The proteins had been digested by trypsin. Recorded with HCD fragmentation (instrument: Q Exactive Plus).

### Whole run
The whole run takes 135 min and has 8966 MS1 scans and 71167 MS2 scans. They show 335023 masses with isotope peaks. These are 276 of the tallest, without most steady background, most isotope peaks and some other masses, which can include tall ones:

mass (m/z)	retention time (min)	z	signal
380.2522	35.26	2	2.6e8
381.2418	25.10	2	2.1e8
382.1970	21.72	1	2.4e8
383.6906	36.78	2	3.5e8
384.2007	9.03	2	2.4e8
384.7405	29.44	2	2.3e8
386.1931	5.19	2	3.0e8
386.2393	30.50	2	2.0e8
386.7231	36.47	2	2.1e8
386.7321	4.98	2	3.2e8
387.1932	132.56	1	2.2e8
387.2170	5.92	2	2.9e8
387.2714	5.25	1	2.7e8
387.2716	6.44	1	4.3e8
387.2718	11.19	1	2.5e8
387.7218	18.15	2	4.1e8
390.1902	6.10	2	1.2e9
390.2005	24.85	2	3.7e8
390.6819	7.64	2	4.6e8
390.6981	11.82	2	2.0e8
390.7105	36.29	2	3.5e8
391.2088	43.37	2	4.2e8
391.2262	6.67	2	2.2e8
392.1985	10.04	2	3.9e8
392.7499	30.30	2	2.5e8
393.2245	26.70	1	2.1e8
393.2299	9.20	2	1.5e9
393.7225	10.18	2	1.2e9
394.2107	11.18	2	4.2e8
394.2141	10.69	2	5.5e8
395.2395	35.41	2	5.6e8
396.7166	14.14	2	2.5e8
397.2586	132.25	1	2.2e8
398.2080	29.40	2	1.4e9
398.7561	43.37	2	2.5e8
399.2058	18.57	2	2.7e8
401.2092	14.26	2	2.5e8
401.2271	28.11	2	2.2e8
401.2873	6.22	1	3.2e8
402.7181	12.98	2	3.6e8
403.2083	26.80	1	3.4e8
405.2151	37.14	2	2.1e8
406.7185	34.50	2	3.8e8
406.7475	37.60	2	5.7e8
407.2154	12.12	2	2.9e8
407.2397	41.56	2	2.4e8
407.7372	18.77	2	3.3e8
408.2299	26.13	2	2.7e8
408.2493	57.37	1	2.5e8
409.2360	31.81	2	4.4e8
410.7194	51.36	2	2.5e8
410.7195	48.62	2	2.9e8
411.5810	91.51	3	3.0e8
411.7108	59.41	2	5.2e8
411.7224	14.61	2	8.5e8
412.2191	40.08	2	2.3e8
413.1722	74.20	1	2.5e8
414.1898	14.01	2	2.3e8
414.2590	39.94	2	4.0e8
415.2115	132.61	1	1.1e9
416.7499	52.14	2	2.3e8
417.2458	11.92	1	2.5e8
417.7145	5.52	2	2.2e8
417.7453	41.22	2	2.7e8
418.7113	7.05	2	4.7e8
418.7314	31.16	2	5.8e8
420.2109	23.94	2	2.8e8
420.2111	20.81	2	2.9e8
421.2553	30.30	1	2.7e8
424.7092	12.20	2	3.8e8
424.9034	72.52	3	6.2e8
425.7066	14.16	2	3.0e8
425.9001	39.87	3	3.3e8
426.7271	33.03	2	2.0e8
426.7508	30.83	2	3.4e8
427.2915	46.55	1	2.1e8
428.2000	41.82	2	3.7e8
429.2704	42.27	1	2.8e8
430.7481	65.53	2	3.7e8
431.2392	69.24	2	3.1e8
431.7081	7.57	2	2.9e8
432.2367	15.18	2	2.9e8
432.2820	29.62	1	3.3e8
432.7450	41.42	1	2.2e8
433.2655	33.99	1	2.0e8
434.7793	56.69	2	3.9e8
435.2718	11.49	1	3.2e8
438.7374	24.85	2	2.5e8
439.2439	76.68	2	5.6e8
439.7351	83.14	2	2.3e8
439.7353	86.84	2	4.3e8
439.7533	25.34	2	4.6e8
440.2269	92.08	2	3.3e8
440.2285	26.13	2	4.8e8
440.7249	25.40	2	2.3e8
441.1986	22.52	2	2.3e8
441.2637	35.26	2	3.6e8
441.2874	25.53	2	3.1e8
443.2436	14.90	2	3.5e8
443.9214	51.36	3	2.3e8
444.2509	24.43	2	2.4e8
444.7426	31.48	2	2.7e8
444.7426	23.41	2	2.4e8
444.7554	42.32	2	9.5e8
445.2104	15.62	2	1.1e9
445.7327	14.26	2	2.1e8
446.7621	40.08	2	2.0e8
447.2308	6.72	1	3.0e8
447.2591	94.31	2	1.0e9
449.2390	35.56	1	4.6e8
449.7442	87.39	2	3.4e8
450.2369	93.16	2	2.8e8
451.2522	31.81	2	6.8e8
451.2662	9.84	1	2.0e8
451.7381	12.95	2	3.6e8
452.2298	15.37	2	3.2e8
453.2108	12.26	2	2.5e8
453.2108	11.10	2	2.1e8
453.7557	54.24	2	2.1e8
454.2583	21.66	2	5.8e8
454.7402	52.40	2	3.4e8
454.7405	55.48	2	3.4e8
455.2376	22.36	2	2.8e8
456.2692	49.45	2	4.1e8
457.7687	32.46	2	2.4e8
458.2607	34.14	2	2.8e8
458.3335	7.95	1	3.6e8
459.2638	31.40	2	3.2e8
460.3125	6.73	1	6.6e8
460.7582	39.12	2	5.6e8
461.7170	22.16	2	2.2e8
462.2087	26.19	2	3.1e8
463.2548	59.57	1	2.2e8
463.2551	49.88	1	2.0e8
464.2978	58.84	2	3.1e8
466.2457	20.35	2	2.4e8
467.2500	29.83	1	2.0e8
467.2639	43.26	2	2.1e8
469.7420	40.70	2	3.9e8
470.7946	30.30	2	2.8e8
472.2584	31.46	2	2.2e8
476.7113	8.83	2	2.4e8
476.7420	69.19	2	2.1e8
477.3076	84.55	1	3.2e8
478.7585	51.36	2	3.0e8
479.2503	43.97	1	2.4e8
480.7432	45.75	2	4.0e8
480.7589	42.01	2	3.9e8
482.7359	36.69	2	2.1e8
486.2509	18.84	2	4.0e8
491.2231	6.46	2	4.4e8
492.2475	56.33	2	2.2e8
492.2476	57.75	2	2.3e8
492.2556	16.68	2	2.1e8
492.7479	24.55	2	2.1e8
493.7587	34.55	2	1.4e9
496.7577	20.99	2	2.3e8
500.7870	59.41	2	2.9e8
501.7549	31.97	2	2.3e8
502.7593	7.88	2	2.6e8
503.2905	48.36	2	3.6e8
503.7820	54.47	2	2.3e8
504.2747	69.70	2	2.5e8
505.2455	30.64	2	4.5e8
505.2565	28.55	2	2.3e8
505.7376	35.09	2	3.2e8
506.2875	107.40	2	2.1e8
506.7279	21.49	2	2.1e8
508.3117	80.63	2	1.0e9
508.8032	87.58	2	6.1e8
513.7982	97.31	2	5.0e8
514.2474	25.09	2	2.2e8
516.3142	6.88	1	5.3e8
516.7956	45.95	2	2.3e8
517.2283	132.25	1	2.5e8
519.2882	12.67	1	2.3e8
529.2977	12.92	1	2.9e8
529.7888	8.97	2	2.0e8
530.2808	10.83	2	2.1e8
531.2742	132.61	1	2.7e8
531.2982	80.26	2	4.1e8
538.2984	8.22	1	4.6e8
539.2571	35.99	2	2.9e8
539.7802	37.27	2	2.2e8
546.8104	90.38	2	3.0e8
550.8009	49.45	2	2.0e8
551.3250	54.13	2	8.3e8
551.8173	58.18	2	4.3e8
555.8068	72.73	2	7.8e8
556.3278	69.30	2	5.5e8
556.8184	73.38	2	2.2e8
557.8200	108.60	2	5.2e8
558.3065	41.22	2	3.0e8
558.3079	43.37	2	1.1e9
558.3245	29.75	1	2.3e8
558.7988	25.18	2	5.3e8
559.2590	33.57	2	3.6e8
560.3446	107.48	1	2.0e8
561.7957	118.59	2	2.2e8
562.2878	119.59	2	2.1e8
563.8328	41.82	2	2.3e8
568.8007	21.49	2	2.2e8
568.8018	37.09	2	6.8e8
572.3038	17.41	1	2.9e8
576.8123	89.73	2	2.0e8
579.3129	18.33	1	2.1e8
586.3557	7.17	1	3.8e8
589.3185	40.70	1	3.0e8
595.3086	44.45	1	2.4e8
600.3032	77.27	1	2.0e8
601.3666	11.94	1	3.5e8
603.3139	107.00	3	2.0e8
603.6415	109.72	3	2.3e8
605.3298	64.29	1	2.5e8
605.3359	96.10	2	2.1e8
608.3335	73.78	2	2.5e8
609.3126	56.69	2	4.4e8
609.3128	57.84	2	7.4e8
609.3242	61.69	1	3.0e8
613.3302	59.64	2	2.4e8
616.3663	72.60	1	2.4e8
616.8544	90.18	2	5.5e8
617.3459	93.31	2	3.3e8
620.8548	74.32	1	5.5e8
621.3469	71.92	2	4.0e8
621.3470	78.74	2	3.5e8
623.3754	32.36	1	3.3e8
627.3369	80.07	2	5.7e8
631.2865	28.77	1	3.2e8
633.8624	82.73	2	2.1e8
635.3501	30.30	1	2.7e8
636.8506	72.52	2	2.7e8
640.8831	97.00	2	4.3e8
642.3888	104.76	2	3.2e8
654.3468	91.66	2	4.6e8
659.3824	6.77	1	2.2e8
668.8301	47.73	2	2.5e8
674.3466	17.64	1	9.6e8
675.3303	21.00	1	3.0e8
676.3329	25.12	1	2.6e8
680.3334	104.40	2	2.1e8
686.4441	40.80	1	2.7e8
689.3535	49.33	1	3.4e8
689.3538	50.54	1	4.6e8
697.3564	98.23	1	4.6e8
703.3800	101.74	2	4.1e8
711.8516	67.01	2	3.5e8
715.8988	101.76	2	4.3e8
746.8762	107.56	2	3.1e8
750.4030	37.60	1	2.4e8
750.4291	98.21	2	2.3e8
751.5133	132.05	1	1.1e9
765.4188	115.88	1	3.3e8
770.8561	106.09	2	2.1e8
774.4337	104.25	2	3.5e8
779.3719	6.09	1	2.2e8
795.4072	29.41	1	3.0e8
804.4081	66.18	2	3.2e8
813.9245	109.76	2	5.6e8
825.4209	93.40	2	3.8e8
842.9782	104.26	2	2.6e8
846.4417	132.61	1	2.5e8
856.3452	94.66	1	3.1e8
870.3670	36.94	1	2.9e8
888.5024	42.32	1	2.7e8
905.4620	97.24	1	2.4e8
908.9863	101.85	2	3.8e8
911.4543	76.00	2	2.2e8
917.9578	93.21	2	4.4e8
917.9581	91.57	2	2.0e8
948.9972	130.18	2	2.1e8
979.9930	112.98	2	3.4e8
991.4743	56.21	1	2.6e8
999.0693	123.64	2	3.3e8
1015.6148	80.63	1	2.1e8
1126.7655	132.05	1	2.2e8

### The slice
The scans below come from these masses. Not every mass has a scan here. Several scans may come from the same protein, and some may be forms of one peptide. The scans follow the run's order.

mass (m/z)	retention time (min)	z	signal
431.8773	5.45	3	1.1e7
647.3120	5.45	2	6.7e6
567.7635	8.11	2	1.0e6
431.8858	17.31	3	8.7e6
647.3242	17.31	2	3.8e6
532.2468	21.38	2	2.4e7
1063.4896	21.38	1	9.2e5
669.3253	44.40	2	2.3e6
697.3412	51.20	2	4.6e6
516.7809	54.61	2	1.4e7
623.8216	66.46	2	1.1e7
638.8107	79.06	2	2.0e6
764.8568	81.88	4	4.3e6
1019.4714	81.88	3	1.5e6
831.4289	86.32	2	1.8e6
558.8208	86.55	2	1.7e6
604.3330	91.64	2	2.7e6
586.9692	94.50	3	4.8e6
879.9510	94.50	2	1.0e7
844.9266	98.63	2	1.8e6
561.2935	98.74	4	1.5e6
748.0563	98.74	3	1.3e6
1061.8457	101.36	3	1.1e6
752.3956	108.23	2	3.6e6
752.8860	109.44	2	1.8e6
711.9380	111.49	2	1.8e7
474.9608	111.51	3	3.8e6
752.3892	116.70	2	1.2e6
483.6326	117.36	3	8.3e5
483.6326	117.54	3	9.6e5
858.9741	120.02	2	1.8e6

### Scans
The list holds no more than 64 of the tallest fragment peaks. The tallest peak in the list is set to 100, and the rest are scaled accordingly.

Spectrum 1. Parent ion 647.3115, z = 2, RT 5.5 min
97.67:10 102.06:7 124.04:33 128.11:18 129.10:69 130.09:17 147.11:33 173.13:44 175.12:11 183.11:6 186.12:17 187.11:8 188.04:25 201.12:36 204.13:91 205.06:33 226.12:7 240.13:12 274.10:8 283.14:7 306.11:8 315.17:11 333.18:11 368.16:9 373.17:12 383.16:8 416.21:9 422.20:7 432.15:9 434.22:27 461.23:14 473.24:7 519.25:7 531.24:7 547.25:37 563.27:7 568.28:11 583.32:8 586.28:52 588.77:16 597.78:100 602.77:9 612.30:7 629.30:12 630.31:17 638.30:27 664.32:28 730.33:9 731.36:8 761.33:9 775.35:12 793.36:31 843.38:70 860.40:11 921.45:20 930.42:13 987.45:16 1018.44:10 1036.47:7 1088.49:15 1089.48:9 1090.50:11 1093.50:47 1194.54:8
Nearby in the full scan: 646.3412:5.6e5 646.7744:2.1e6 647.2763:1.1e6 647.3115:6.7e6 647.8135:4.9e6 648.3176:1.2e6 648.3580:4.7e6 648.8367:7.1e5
Interpreted peaks:
147.11	y1
204.13	y2
333.18	y3
434.22	y4
563.27	y5
664.32	y6
793.36	y7
921.45	y8
461.23	y8++
1093.50	y10
547.25	y10++
1194.54	y11
597.78	y11++
201.12	b2
373.17	b4
630.31	b6
731.36	b7
860.40	b8
1090.50	b10
129.10	y1-H2O
130.09	y1-NH3
186.12	y2-H2O
187.11	y2-NH3
315.17	y3-H2O
416.21	y4-H2O
775.35	y7-H2O
588.77	y11-H2O++
183.11	b2-H2O
240.13	b3-H2O
612.30	b6-H2O
173.13	a2
638.30	parent-H2O++
274.10	internal TGN(deam)
102.06	E immonium
Plausible peptides:
#1 VTGN(deam)KETETEGK (0.99)

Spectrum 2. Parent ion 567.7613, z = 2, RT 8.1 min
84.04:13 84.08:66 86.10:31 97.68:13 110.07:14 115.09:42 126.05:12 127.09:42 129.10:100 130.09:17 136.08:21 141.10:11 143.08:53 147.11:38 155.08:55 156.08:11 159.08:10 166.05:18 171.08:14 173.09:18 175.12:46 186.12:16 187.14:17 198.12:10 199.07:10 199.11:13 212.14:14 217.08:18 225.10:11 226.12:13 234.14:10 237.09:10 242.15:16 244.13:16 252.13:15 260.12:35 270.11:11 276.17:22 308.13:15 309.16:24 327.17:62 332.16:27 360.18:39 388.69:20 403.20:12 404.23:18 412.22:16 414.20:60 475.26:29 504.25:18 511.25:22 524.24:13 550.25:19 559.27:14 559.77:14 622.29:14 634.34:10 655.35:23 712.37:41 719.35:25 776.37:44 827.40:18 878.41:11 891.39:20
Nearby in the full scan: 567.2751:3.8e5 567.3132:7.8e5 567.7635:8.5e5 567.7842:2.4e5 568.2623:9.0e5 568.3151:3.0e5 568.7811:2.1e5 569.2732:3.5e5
Interpreted peaks:
175.12	y1
276.17	y2
404.23	y3
475.26	y4
622.29	y5
719.35	y6
360.18	y6++
776.37	y7
388.69	y7++
891.39	y8
143.08	b2
244.13	b3
655.35	y6-CH4SO
712.37	y7-CH4SO
827.40	y8-CH4SO
226.12	b3-H2O
115.09	a2
270.11	internal DGP
84.04	Q-NH3 immonium
Plausible peptides:
#1 AATDGPM(ox)AQTR (0.99)

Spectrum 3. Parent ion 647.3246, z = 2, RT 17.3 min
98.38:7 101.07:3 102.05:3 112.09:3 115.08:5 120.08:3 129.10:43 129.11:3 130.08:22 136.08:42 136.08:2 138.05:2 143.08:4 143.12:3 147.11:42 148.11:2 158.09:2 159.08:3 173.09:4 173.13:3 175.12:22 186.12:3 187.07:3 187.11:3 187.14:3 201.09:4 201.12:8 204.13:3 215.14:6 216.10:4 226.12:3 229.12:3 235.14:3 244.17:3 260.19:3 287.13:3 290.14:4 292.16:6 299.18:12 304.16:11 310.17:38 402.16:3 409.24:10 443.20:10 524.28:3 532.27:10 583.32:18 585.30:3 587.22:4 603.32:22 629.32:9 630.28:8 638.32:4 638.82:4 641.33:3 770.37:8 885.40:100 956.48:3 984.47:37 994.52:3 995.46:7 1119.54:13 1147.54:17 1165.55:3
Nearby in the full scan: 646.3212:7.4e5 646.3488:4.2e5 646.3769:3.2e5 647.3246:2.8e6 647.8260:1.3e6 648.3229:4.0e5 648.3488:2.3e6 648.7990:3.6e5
Interpreted peaks:
147.11	y1
310.17	y2
409.24	y3
995.46	y9
143.08	b2
299.18	b3
641.33	b7
770.37	b8
885.40	b9
443.20	b9++
984.47	b10
1147.54	b11
129.10	y1-H2O
130.08	y1-NH3
292.16	y2-H2O
115.08	a2
956.48	a10
1119.54	a11
638.32	parent-H2O++
159.08	internal GT
102.05	E immonium
112.09	R-NH3 immonium
136.08	Y immonium
148.11	y1 isotope
638.82	parent-H2O++ isotope
Plausible peptides:
#1 AARPSGTEDVYK (0.99)

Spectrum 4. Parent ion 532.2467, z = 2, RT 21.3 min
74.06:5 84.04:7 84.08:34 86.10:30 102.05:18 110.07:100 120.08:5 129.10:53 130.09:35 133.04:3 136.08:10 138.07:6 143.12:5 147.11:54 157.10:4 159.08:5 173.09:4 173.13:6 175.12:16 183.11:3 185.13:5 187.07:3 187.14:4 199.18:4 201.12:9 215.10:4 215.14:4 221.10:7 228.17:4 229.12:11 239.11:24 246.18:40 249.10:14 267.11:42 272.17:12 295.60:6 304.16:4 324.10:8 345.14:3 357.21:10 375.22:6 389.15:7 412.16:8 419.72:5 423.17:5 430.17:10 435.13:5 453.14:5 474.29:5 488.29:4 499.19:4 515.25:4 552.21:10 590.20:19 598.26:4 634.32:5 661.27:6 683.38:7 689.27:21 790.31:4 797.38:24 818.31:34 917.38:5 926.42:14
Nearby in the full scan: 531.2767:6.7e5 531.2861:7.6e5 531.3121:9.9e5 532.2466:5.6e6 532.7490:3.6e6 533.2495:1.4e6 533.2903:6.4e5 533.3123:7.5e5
Interpreted peaks:
147.11	y1
246.18	y2
375.22	y3
474.29	y4
634.32	y5
797.38	y6
926.42	y7
267.11	b2
430.17	b3
590.20	b4
295.60	b4++
689.27	b5
345.14	b5++
818.31	b6
917.38	b7
129.10	y1-H2O
130.09	y1-NH3
228.17	y2-H2O
357.21	y3-H2O
249.10	b2-H2O
412.16	b3-H2O
239.11	a2
790.31	a6
201.12	internal VE-CO
229.12	internal VE
324.10	internal YC(cam)
389.15	internal C(cam)VE
423.17	internal YC(cam)V
435.13	internal EYC(cam)-H2O
453.14	internal EYC(cam)
552.21	internal EYC(cam)V
84.04	E-H2O immonium
84.08	K-NH3 immonium
102.05	E immonium
110.07	H immonium
133.04	C(cam) immonium
136.08	Y immonium
Plausible peptides:
#1 HEYC(cam)VEVK (0.99)

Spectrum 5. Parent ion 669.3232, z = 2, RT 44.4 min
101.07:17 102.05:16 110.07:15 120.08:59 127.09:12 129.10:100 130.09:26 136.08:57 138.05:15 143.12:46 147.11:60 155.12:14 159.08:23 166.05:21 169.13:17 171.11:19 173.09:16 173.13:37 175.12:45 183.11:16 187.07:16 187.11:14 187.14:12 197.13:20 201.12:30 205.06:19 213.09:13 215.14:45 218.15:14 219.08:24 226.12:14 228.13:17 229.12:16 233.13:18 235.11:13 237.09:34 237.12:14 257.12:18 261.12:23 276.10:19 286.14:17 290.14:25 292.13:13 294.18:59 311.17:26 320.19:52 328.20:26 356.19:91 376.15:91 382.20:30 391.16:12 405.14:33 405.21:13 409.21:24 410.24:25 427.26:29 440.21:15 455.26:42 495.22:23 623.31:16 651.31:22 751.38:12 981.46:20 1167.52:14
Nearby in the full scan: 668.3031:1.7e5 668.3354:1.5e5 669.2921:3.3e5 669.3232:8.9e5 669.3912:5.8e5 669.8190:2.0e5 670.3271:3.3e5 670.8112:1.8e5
Interpreted peaks:
175.12	y1
290.14	y2
623.31	y5
981.46	y8
1167.52	y10
171.11	b2
286.14	b3
440.21	b5-H2O
143.12	a2
101.07	Q immonium
102.05	E immonium
136.08	Y immonium
Plausible peptides:
#1 GLDATEQAYVDR (0.85)

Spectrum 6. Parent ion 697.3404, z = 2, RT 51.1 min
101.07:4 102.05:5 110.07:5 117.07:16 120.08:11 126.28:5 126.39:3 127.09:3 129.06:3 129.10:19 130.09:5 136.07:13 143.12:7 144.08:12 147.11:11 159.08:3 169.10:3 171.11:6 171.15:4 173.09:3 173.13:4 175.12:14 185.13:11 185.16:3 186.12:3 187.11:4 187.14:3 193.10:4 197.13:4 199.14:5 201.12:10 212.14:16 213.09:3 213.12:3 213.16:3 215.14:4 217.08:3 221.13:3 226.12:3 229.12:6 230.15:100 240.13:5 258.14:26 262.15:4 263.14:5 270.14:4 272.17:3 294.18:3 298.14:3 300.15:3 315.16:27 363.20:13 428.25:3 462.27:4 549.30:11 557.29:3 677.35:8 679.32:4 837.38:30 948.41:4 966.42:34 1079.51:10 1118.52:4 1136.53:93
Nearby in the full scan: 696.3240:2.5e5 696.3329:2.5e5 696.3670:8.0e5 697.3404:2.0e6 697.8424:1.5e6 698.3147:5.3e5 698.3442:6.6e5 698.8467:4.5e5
Interpreted peaks:
175.12	y1
837.38	y7
966.42	y8
1079.51	y9
1136.53	y10
171.11	b2
258.14	b3
315.16	b4
428.25	b5
557.29	b6
948.41	y8-H2O
1118.52	y10-H2O
240.13	b3-H2O
143.12	a2
230.15	a3
169.10	internal VS-H2O
187.11	internal VS
101.07	Q immonium
102.05	E immonium
Plausible peptides:
#1 AVSGLEMSQNAMR (0.90)

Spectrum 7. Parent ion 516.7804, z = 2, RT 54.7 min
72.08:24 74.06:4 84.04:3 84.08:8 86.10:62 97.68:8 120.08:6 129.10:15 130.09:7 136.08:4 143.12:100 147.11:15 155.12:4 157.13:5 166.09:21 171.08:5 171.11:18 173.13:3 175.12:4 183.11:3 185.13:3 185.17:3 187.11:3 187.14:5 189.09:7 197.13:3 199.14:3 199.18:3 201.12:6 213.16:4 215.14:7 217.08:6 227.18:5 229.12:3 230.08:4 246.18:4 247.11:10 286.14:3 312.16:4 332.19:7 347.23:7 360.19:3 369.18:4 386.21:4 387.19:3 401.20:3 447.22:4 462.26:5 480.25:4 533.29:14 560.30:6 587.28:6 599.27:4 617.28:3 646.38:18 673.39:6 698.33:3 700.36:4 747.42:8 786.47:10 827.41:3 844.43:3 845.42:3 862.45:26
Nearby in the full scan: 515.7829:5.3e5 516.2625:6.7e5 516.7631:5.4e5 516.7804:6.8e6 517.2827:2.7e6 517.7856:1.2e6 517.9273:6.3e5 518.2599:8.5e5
Interpreted peaks:
147.11	y1
246.18	y2
347.23	y3
462.26	y4
533.29	y5
646.38	y6
747.42	y7
862.45	y8
171.11	b2
286.14	b3
387.19	b4
129.10	y1-H2O
130.09	y1-NH3
844.43	y8-H2O
845.42	y8-NH3
369.18	b4-H2O
143.12	a2
157.13	internal LA-CO
173.13	internal TV-CO
183.11	internal TV-H2O
185.13	internal LA
187.14	internal TL-CO
189.09	internal N(deam)T-CO
197.13	internal TL-H2O
201.12	internal TV
215.14	internal TL
217.08	internal N(deam)T
229.12	internal LN(deam)
401.20	internal N(deam)TLA
72.08	V immonium
74.06	T immonium
84.08	K-NH3 immonium
86.10	L/I immonium
Plausible peptides:
#1 GLN(deam)TLADTVK (0.99)

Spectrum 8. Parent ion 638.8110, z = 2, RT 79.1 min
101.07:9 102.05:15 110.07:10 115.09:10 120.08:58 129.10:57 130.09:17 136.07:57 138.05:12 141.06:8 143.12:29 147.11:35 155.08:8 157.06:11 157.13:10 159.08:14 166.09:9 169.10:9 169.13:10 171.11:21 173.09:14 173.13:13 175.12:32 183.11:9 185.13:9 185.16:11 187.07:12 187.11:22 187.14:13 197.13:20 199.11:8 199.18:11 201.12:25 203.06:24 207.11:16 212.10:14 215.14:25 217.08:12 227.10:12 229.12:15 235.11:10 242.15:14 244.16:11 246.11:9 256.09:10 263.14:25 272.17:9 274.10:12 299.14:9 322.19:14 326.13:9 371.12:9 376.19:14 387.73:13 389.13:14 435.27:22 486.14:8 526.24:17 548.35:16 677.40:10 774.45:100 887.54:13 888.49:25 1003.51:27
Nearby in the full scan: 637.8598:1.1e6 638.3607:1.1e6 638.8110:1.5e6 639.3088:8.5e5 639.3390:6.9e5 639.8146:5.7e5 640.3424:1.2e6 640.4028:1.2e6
Interpreted peaks:
175.12	y1
322.19	y2
435.27	y3
548.35	y4
677.40	y5
774.45	y6
387.73	y6++
888.49	y7
1003.51	y8
203.06	b2
274.10	b3
389.13	b4
256.09	b3-H2O
371.12	b4-H2O
486.14	b5-NH3
246.11	a3
102.05	E immonium
120.08	F immonium
Plausible peptides:
#1 SDAN(deam)NPEIIFR (0.99)

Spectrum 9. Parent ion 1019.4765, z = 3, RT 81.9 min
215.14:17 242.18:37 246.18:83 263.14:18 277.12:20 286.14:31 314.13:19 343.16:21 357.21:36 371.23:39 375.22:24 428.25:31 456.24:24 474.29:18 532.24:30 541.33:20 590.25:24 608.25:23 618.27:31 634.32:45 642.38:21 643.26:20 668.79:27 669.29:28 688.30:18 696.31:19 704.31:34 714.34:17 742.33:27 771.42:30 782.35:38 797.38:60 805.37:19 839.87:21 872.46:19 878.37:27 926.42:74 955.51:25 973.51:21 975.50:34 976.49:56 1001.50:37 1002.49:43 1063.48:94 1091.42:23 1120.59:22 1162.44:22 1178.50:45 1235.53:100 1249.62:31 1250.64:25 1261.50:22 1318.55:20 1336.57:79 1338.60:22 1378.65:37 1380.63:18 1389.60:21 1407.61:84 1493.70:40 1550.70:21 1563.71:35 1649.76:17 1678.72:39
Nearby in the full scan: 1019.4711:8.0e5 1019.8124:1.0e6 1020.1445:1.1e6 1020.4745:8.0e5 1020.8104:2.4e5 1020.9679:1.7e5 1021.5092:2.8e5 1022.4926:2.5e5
Compared with scan 4, the neutral mass is about 1992.93 Da heavier. Recurring here: that scan's y2, y3, y4, y5, y6 and y7.
Interpreted peaks:
246.18	y2
375.22	y3
474.29	y4
634.32	y5
797.38	y6
926.42	y7
1063.48	y8
532.24	y8++
1178.50	y9
1235.53	y10
618.27	y10++
1336.57	y11
668.79	y11++
1407.61	y12
704.31	y12++
1563.71	y14
782.35	y14++
1678.72	y15
839.87	y15++
242.18	b2
371.23	b3
428.25	b4
541.33	b5
642.38	b6
771.42	b7
872.46	b8
973.51	b9
1120.59	b10
1249.62	b11
1378.65	b12
1493.70	b13
1550.70	b14
357.21	y3-H2O
1318.55	y11-H2O
1389.60	y12-H2O
955.51	b9-H2O
215.14	internal LT
277.12	internal FE
343.16	internal DGVA
669.29	y11++ isotope
Plausible peptides:
#1 IKEGLTETTFEEDGVATGN(deam)HEYC(cam)VEVK (0.98)

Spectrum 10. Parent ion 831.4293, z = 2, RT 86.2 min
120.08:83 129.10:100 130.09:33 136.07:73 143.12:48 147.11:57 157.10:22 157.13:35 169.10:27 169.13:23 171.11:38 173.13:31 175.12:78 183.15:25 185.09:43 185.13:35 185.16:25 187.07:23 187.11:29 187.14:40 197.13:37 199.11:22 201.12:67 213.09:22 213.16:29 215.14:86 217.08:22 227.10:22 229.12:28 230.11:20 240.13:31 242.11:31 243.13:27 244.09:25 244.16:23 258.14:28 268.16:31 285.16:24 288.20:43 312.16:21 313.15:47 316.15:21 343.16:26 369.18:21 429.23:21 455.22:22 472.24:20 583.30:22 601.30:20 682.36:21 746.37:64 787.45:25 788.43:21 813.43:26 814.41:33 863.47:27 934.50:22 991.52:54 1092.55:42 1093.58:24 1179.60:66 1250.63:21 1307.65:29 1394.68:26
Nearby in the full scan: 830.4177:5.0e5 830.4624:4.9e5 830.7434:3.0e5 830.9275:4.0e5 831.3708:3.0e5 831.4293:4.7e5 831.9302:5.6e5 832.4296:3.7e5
Interpreted peaks:
175.12	y1
288.20	y2
863.47	y7
934.50	y8
991.52	y9
1092.55	y10
1179.60	y11
1250.63	y12
1307.65	y13
1394.68	y14
746.37	y15++
171.11	b2
268.16	b3
143.12	a2
230.11	internal TGA
242.11	internal PSG
313.15	internal PSGA
120.08	F immonium
Plausible peptides:
#1 AVPSGASTGAFEAVELR (0.99)

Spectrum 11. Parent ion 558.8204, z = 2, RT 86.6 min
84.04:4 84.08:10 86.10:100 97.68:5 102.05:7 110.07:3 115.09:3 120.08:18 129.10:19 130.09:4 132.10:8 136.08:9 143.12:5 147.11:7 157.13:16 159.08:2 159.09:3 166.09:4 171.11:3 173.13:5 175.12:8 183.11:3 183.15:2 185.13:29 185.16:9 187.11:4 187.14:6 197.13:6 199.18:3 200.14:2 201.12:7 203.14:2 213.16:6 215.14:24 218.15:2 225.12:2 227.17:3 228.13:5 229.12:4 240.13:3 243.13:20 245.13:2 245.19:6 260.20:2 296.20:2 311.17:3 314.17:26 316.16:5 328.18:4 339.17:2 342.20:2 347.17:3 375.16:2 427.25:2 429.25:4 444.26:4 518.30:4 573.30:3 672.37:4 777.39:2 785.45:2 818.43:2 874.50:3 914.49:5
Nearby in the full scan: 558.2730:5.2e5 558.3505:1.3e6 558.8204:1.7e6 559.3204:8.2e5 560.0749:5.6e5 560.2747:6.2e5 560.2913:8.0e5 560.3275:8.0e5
Interpreted peaks: none
Plausible peptides: no peptide assigned

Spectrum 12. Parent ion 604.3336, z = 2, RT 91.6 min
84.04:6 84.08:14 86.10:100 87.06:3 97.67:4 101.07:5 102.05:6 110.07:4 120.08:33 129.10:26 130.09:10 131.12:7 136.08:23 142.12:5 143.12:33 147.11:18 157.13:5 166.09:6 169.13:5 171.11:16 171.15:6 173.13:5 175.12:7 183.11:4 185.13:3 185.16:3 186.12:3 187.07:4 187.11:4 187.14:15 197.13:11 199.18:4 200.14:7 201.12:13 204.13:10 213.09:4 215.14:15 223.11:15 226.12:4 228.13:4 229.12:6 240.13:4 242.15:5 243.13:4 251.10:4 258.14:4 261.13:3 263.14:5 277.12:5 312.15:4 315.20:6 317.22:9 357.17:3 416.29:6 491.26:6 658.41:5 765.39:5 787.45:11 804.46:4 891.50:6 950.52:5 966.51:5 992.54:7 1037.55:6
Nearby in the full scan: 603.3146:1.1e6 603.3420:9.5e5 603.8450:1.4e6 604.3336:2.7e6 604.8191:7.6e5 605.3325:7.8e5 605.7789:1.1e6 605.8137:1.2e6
Interpreted peaks:
147.11	y1
204.13	y2
317.22	y3
416.29	y4
658.41	y6
787.45	y7
950.52	y8
1037.55	y9
171.11	b2
258.14	b3
129.10	y1-H2O
130.09	y1-NH3
186.12	y2-H2O
187.11	y2-NH3
240.13	b3-H2O
143.12	a2
173.13	internal LS-CO
183.11	internal LS-H2O
201.12	internal LS
215.14	internal EI-CO
223.11	internal SY-CO
243.13	internal EI
251.10	internal SY
84.04	E-H2O immonium
84.08	K-NH3 immonium
86.10	L/I immonium
102.05	E immonium
136.08	Y immonium
Plausible peptides:
#1 GLSYEEIVLGK (0.99)

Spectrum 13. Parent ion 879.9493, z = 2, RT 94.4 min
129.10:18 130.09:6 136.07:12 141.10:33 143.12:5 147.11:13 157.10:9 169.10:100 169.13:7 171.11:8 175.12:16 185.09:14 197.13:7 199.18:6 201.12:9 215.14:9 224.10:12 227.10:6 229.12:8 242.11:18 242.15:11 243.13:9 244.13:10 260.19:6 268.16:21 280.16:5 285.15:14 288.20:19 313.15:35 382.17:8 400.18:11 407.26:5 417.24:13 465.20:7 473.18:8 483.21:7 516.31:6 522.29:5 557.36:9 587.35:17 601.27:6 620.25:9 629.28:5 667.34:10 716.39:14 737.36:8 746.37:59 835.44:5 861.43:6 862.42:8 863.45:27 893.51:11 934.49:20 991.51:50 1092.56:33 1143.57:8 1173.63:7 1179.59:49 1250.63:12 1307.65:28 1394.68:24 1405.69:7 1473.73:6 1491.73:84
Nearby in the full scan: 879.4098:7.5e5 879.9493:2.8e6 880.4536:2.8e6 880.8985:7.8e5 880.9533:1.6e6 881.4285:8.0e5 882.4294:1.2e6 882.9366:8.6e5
Compared with scan 10, the neutral mass is about 97.04 Da heavier. Recurring here: scan 10's y8, y9, y10, y11, y12, y13, y14 and y15++.
Interpreted peaks:
175.12	y1
288.20	y2
417.24	y3
516.31	y4
587.35	y5
716.39	y6
863.45	y7
934.49	y8
991.51	y9
1092.56	y10
1179.59	y11
1250.63	y12
1307.65	y13
1394.68	y14
1491.73	y15
746.37	y15++
169.10	b2
268.16	b3
667.34	b8
1473.73	y15-H2O
737.36	y15-H2O++
141.10	a2
143.12	internal AV-CO
157.10	internal PS-CO
169.13	internal VP-CO
171.11	internal AV
185.09	internal PS
197.13	internal VP
201.12	internal VE-CO
215.14	internal EL-CO
224.10	internal PSG-H2O
229.12	internal VE
242.11	internal PSG
243.13	internal EL
313.15	internal PSGA
400.18	internal PSGAS
Plausible peptides:
#1 (+26)-AAVPSGASTGAFEAVELR (0.85)

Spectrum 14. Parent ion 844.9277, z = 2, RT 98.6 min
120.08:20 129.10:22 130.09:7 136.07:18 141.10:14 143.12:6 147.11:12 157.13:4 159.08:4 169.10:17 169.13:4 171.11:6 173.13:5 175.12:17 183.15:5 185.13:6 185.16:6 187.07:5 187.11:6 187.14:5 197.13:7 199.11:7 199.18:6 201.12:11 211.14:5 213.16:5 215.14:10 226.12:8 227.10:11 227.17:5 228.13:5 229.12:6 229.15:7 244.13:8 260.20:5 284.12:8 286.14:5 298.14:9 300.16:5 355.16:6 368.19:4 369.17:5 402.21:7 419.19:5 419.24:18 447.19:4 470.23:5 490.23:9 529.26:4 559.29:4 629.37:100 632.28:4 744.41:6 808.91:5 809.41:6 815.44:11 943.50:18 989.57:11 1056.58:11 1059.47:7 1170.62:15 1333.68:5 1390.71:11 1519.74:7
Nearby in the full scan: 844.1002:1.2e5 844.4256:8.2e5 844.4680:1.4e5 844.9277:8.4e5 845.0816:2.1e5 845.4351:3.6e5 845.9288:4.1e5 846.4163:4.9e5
Interpreted peaks:
175.12	y1
419.24	y3
629.37	y5
744.41	y6
815.44	y7
943.50	y8
1056.58	y9
1170.62	y10
1333.68	y11
1390.71	y12
1519.74	y13
808.91	y14++
169.10	b2
298.14	b3
355.16	b4
632.28	b6
1059.47	b10
402.21	y3-NH3
141.10	a2
159.08	internal EG-CO
183.15	internal PL-CO
187.07	internal EG
199.11	internal PE-CO
211.14	internal PL
227.10	internal PE
228.13	internal NL
284.12	internal PEG
447.19	internal PEGY
120.08	F immonium
136.07	Y immonium
809.41	y14++ isotope
Plausible peptides:
#1 APEGYNLQADPLPFR via the M+1 peak (0.99)

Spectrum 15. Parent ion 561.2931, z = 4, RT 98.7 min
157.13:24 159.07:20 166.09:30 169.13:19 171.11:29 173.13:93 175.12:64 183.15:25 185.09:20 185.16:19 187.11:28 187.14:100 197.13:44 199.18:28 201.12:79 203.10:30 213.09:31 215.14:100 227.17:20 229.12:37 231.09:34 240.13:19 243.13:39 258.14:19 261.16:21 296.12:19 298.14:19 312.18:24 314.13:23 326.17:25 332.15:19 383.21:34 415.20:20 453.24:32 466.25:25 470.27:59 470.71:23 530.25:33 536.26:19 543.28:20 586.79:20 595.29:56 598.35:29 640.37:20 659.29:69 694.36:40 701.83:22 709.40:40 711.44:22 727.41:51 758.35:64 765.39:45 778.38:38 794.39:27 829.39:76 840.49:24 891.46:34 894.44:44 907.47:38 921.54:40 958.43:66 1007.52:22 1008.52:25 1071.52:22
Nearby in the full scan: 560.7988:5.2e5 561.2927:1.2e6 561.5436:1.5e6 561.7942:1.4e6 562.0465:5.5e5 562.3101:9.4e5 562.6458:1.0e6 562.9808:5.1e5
Interpreted peaks:
175.12	y1
312.18	y2
383.21	y3
530.25	y4
659.29	y5
758.35	y6
829.39	y7
415.20	y7++
958.43	y8
1071.52	y9
536.26	y9++
586.79	y10++
701.83	y12++
470.27	b4
640.37	b6
727.41	b7
840.49	b8
466.25	y4-CH4SO
595.29	y5-CH4SO
694.36	y6-CH4SO
894.44	y8-CH4SO
470.71	y8-H2O++
1007.52	y9-CH4SO
453.24	b4-NH3
709.40	b7-H2O
240.13	internal IGS-H2O
258.14	internal IGS
1008.52	y9-CH4SO isotope
Plausible peptides:
#1 KVNQIGSLTETLEAVEM(ox)AHR (0.99)

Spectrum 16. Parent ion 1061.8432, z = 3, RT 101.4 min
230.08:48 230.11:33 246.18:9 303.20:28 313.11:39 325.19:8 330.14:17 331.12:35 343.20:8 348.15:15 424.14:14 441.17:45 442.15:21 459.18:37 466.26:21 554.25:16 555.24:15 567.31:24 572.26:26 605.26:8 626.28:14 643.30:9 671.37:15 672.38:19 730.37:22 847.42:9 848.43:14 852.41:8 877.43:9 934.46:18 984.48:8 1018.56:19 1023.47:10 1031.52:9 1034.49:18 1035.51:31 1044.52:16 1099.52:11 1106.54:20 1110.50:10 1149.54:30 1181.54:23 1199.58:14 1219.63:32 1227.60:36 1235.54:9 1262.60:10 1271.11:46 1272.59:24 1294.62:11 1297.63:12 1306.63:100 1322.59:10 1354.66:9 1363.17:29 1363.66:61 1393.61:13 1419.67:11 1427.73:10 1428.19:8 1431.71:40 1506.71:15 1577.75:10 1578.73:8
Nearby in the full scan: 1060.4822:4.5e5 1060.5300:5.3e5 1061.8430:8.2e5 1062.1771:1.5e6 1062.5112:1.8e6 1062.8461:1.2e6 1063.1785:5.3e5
Interpreted peaks:
246.18	y2
303.20	y3
466.26	y4
567.31	y5
730.37	y6
877.43	y7
934.46	y8
1035.51	y9
1106.54	y10
1219.63	y11
1431.71	y13
1034.49	y18++
1149.54	y20++
1227.60	y22++
1271.11	y23++
1306.63	y24++
1363.17	y25++
230.08	b2
331.12	b3
459.18	b4
572.26	b5
643.30	b6
1262.60	y23-NH3++
1297.63	y24-H2O++
1354.66	y25-NH3++
313.11	b3-H2O
441.17	b4-H2O
442.15	b4-NH3
554.25	b5-H2O
555.24	b5-NH3
626.28	b6-NH3
230.11	internal TQ
325.19	internal TQI-H2O
343.20	internal TQI
1363.66	y25++ isotope
Plausible peptides:
#1 NN(deam)TQIASGVTETTYRDPDLATGFYTYGVK (0.60)
#2 N(deam)NTQIASGVTETTYRDPDLATGFYTYGVK (0.35)
These differ only in where the modification sits.

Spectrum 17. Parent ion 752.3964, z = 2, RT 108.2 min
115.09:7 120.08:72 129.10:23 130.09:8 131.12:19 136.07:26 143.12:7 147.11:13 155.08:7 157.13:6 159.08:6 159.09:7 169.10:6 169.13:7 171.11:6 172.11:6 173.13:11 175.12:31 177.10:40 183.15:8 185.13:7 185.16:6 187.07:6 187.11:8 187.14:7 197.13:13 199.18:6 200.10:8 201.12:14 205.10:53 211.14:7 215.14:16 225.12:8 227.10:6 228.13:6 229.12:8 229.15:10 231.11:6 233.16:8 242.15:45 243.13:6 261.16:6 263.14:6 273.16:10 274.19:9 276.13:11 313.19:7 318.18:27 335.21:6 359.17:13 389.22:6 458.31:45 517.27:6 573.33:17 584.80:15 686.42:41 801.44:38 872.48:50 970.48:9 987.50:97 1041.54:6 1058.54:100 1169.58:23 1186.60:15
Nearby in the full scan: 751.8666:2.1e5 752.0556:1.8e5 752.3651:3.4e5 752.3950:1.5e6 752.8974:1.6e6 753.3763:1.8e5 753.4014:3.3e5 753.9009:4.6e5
Interpreted peaks:
175.12	y1
274.19	y2
458.31	y4
573.33	y5
686.42	y6
801.44	y7
872.48	y8
987.50	y9
1058.54	y10
1186.60	y11
205.10	b2
318.18	b3
517.27	b5
970.48	y9-NH3
1169.58	y11-NH3
584.80	y11-H2O++
177.10	a2
157.13	internal AL-CO
159.08	internal AD-CO
172.11	internal QA-CO
185.13	internal AL
187.07	internal AD
200.10	internal QA
201.12	internal DL-CO
229.12	internal DL
233.16	internal FL-CO
242.15	internal LQ
261.16	internal FL
313.19	internal LQA
389.22	internal FLQ
120.08	F immonium
Plausible peptides:
#1 GFLQADADLDALVR (0.99)

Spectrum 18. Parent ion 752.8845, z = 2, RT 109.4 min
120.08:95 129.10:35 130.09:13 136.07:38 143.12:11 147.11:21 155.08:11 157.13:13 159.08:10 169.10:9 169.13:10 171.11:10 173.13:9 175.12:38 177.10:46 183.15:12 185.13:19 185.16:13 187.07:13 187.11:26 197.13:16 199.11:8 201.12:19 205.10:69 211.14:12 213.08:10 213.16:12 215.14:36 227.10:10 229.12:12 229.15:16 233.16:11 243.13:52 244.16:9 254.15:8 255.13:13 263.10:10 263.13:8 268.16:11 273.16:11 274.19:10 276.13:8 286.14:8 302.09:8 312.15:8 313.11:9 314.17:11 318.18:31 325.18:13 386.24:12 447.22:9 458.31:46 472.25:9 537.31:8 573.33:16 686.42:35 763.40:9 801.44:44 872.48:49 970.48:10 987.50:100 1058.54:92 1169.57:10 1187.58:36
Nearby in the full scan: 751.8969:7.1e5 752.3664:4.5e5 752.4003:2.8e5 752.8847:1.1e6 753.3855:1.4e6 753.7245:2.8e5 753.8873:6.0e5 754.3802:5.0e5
Against scan 17, this peptide measures about 0.98 Da heavier. The peaks in common include scan 17's y2, y4, y5, y6, y7, y8, y9 and y10. Moved by the same mass: that scan's y11 to 1187.58.
Interpreted peaks:
175.12	y1
274.19	y2
458.31	y4
573.33	y5
686.42	y6
801.44	y7
872.48	y8
987.50	y9
1058.54	y10
1187.58	y11
205.10	b2
318.18	b3
447.22	b4
970.48	y9-NH3
1169.57	y11-H2O
177.10	a2
157.13	internal AL-CO
159.08	internal AD-CO
185.13	internal AL
185.16	internal LV-CO
187.07	internal AD
201.12	internal DL-CO
213.16	internal LV
215.14	internal LQ(deam)-CO
229.12	internal DL
243.13	internal LQ(deam)
302.09	internal DAD
314.17	internal LQ(deam)A
120.08	F immonium
Plausible peptides:
#1 GFLQ(deam)ADADLDALVR (0.99)

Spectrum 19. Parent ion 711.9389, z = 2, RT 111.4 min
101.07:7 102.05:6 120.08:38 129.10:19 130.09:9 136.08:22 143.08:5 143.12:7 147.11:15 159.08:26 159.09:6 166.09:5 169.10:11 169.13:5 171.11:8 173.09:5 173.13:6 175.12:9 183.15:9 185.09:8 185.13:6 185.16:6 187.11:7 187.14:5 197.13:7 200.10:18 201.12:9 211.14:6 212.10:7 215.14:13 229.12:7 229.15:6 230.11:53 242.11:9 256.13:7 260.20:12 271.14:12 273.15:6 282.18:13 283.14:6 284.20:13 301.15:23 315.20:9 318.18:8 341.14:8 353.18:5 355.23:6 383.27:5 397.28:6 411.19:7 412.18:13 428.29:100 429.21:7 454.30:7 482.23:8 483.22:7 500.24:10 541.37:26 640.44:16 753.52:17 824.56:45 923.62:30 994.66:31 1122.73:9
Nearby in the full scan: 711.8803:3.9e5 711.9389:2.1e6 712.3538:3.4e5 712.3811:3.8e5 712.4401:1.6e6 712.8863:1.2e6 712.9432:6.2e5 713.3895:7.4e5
Interpreted peaks:
147.11	y1
260.20	y2
428.29	y4
541.37	y5
640.44	y6
753.52	y7
824.56	y8
923.62	y9
994.66	y10
1122.73	y11
159.08	b2
230.11	b3
301.15	b4
429.21	b5
500.24	b6
129.10	y1-H2O
130.09	y1-NH3
212.10	b3-H2O
283.14	b4-H2O
411.19	b5-H2O
412.18	b5-NH3
482.23	b6-H2O
483.22	b6-NH3
273.15	a4
143.08	internal AA
143.12	internal AV-CO
169.10	internal PA
171.11	internal AV
183.15	internal LP-CO
185.13	internal AL
200.10	internal AQ
211.14	internal LP
271.14	internal AAQ
282.18	internal LPA
284.20	internal VAL
355.23	internal AVAL
383.27	internal VALV
397.28	internal ALVL
101.07	Q immonium
Plausible peptides:
#1 TGAAQAVALVLPALK (0.99)

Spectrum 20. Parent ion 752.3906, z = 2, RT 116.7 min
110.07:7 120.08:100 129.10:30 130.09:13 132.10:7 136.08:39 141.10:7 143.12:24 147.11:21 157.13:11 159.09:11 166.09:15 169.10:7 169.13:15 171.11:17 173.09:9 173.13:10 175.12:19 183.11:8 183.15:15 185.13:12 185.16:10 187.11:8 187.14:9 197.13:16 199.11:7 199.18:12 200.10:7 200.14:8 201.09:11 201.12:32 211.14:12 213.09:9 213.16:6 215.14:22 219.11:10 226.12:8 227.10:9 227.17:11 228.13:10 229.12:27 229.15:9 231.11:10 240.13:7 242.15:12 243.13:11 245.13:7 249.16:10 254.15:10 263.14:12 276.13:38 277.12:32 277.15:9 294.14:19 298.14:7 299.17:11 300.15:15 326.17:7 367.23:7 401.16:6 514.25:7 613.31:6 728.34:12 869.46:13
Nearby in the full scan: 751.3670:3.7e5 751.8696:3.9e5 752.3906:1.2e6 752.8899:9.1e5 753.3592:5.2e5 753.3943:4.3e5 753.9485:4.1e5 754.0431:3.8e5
Interpreted peaks:
166.09	y1
294.14	y2
229.12	b2
300.15	b3
613.31	b6
728.34	b7
276.13	y2-H2O
277.12	y2-NH3
201.12	a2
299.17	internal QGI
401.16	internal EAEA
120.08	F immonium
Plausible peptides:
#1 VEAEALDIAQGIQF (0.85)

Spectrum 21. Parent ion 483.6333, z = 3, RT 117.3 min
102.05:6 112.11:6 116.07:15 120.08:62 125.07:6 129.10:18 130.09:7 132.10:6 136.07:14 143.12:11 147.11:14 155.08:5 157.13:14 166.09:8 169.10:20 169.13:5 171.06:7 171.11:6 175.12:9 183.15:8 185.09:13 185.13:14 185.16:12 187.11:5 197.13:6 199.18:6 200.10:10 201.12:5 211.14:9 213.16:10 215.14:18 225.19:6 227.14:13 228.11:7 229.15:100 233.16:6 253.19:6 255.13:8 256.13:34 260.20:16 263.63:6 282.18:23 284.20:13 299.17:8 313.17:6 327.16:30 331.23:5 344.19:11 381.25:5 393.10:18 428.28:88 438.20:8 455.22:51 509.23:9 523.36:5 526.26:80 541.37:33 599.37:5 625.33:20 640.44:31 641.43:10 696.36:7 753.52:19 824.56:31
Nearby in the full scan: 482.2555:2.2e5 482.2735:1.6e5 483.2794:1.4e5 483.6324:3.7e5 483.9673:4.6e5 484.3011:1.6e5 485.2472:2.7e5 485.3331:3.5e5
Compared with scan 19, the neutral mass is about 26.01 Da heavier. Recurring here: scan 19's y1, y2, y4, y5, y6, y7 and y8. Moved by the same mass: scan 19's b2 to 185.09, b3 to 256.13, b4 to 327.16, b5 to 455.22, b6 to 526.26.
Interpreted peaks:
147.11	y1
260.20	y2
331.23	y3
428.28	y4
541.37	y5
640.44	y6
753.52	y7
824.56	y8
185.09	b2
256.13	b3
327.16	b4
455.22	b5
526.26	b6
625.33	b7
696.36	b8
129.10	y1-H2O
130.09	y1-NH3
438.20	b5-NH3
509.23	b6-NH3
299.17	a4
143.12	internal AV-CO
157.13	internal AL-CO
169.10	internal PA
171.11	internal AV
183.15	internal LP-CO
185.13	internal AL
185.16	internal LV-CO
200.10	internal AQ
211.14	internal LP
213.16	internal LV
282.18	internal LPA
284.20	internal VAL
381.25	internal VLPA
Plausible peptides:
#1 (+26)-TGAAQAVALVLPALK (0.80)

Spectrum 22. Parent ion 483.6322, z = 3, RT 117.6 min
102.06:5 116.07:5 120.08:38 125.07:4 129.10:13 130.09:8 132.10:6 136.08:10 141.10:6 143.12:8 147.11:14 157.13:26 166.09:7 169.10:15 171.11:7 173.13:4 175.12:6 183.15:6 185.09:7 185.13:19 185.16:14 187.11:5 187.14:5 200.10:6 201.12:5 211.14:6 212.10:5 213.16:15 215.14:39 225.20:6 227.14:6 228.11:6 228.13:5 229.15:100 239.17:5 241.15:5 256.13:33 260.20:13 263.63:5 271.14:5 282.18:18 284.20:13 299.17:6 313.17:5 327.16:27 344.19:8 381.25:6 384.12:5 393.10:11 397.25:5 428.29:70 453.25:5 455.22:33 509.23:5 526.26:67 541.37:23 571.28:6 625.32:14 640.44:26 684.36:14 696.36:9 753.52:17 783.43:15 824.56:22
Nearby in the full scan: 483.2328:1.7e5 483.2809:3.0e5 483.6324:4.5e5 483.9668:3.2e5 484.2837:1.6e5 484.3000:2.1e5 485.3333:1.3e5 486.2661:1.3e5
Compared with scan 19, the neutral mass is about 26.01 Da heavier. The peaks in common include scan 19's y1, y2, y4, y5, y6, y7 and y8. Shifted by that mass: that scan's b2 to 185.09, b3 to 256.13, b4 to 327.16, b5 to 455.22, b6 to 526.26.
Interpreted peaks:
147.11	y1
260.20	y2
428.29	y4
541.37	y5
640.44	y6
753.52	y7
824.56	y8
185.09	b2
256.13	b3
327.16	b4
455.22	b5
526.26	b6
625.32	b7
696.36	b8
129.10	y1-H2O
130.09	y1-NH3
509.23	b6-NH3
228.13	a3
299.17	a4
141.10	internal PA-CO
143.12	internal AV-CO
157.13	internal AL-CO
169.10	internal PA
171.11	internal AV
183.15	internal LP-CO
185.13	internal AL
185.16	internal LV-CO
200.10	internal AQ
211.14	internal LP
213.16	internal LV
271.14	internal AAQ
282.18	internal LPA
284.20	internal VAL
381.25	internal VLPA
Plausible peptides:
#1 (+26)-TGAAQAVALVLPALK (0.80)

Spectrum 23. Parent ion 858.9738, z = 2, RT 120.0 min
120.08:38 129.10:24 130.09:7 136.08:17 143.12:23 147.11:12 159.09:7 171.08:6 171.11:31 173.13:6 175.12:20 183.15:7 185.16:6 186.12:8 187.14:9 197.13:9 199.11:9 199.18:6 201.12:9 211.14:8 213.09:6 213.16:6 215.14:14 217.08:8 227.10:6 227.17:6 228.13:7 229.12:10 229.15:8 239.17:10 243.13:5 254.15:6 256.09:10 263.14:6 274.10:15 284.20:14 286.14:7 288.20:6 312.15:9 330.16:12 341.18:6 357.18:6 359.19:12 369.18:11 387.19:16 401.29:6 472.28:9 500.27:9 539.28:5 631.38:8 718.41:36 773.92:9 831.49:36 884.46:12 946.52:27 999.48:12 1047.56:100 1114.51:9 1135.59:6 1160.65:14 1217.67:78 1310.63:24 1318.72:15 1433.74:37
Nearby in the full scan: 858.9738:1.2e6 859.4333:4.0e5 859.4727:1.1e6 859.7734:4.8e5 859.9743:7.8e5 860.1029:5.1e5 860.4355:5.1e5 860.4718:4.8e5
Interpreted peaks:
175.12	y1
288.20	y2
401.29	y3
631.38	y5
718.41	y6
831.49	y7
946.52	y8
1047.56	y9
1160.65	y10
1217.67	y11
1318.72	y12
1433.74	y13
773.92	y14++
171.11	b2
284.20	b3
500.27	b5
539.28	b6-H2O
143.12	a2
472.28	a5
173.13	internal IS-CO
187.14	internal IT-CO
197.13	internal IT-H2O
199.18	internal LL-CO
201.12	internal IS
215.14	internal IT
217.08	internal DT
227.17	internal LL
229.12	internal LD
243.13	internal EL
256.09	internal DTG-H2O
274.10	internal DTG
312.15	internal LDT-H2O
330.16	internal LDT
387.19	internal LDTG
Plausible peptides:
#1 GLLDTGITDISTELLR (0.99)

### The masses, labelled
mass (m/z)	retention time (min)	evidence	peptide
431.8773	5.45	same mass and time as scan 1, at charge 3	VTGN(deam)KETETEGK
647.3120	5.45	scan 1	VTGN(deam)KETETEGK
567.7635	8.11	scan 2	AATDGPM(ox)AQTR
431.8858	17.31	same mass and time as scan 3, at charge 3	AARPSGTEDVYK
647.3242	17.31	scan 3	AARPSGTEDVYK
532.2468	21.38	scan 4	HEYC(cam)VEVK
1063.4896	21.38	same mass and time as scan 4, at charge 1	HEYC(cam)VEVK
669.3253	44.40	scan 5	GLDATEQAYVDR
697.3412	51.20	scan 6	AVSGLEMSQNAMR
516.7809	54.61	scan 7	GLN(deam)TLADTVK
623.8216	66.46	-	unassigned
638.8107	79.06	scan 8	SDAN(deam)NPEIIFR
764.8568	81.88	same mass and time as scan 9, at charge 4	IKEGLTETTFEEDGVATGN(deam)HEYC(cam)VEVK
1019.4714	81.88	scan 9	IKEGLTETTFEEDGVATGN(deam)HEYC(cam)VEVK
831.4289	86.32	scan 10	AVPSGASTGAFEAVELR
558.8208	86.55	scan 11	unassigned
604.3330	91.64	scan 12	GLSYEEIVLGK
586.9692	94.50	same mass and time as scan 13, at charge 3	(+26)-AAVPSGASTGAFEAVELR
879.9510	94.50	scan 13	(+26)-AAVPSGASTGAFEAVELR
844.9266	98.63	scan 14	APEGYNLQADPLPFR via the M+1 peak
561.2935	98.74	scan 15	KVNQIGSLTETLEAVEM(ox)AHR
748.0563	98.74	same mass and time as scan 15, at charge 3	KVNQIGSLTETLEAVEM(ox)AHR
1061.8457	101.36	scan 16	NN(deam)TQIASGVTETTYRDPDLATGFYTYGVK (site uncertain)
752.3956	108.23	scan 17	GFLQADADLDALVR
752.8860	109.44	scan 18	GFLQ(deam)ADADLDALVR
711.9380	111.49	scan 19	TGAAQAVALVLPALK
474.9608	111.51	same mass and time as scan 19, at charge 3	TGAAQAVALVLPALK
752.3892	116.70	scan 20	VEAEALDIAQGIQF
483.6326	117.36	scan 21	(+26)-TGAAQAVALVLPALK (uncertain)
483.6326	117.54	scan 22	(+26)-TGAAQAVALVLPALK (uncertain)
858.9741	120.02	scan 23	GLLDTGITDISTELLR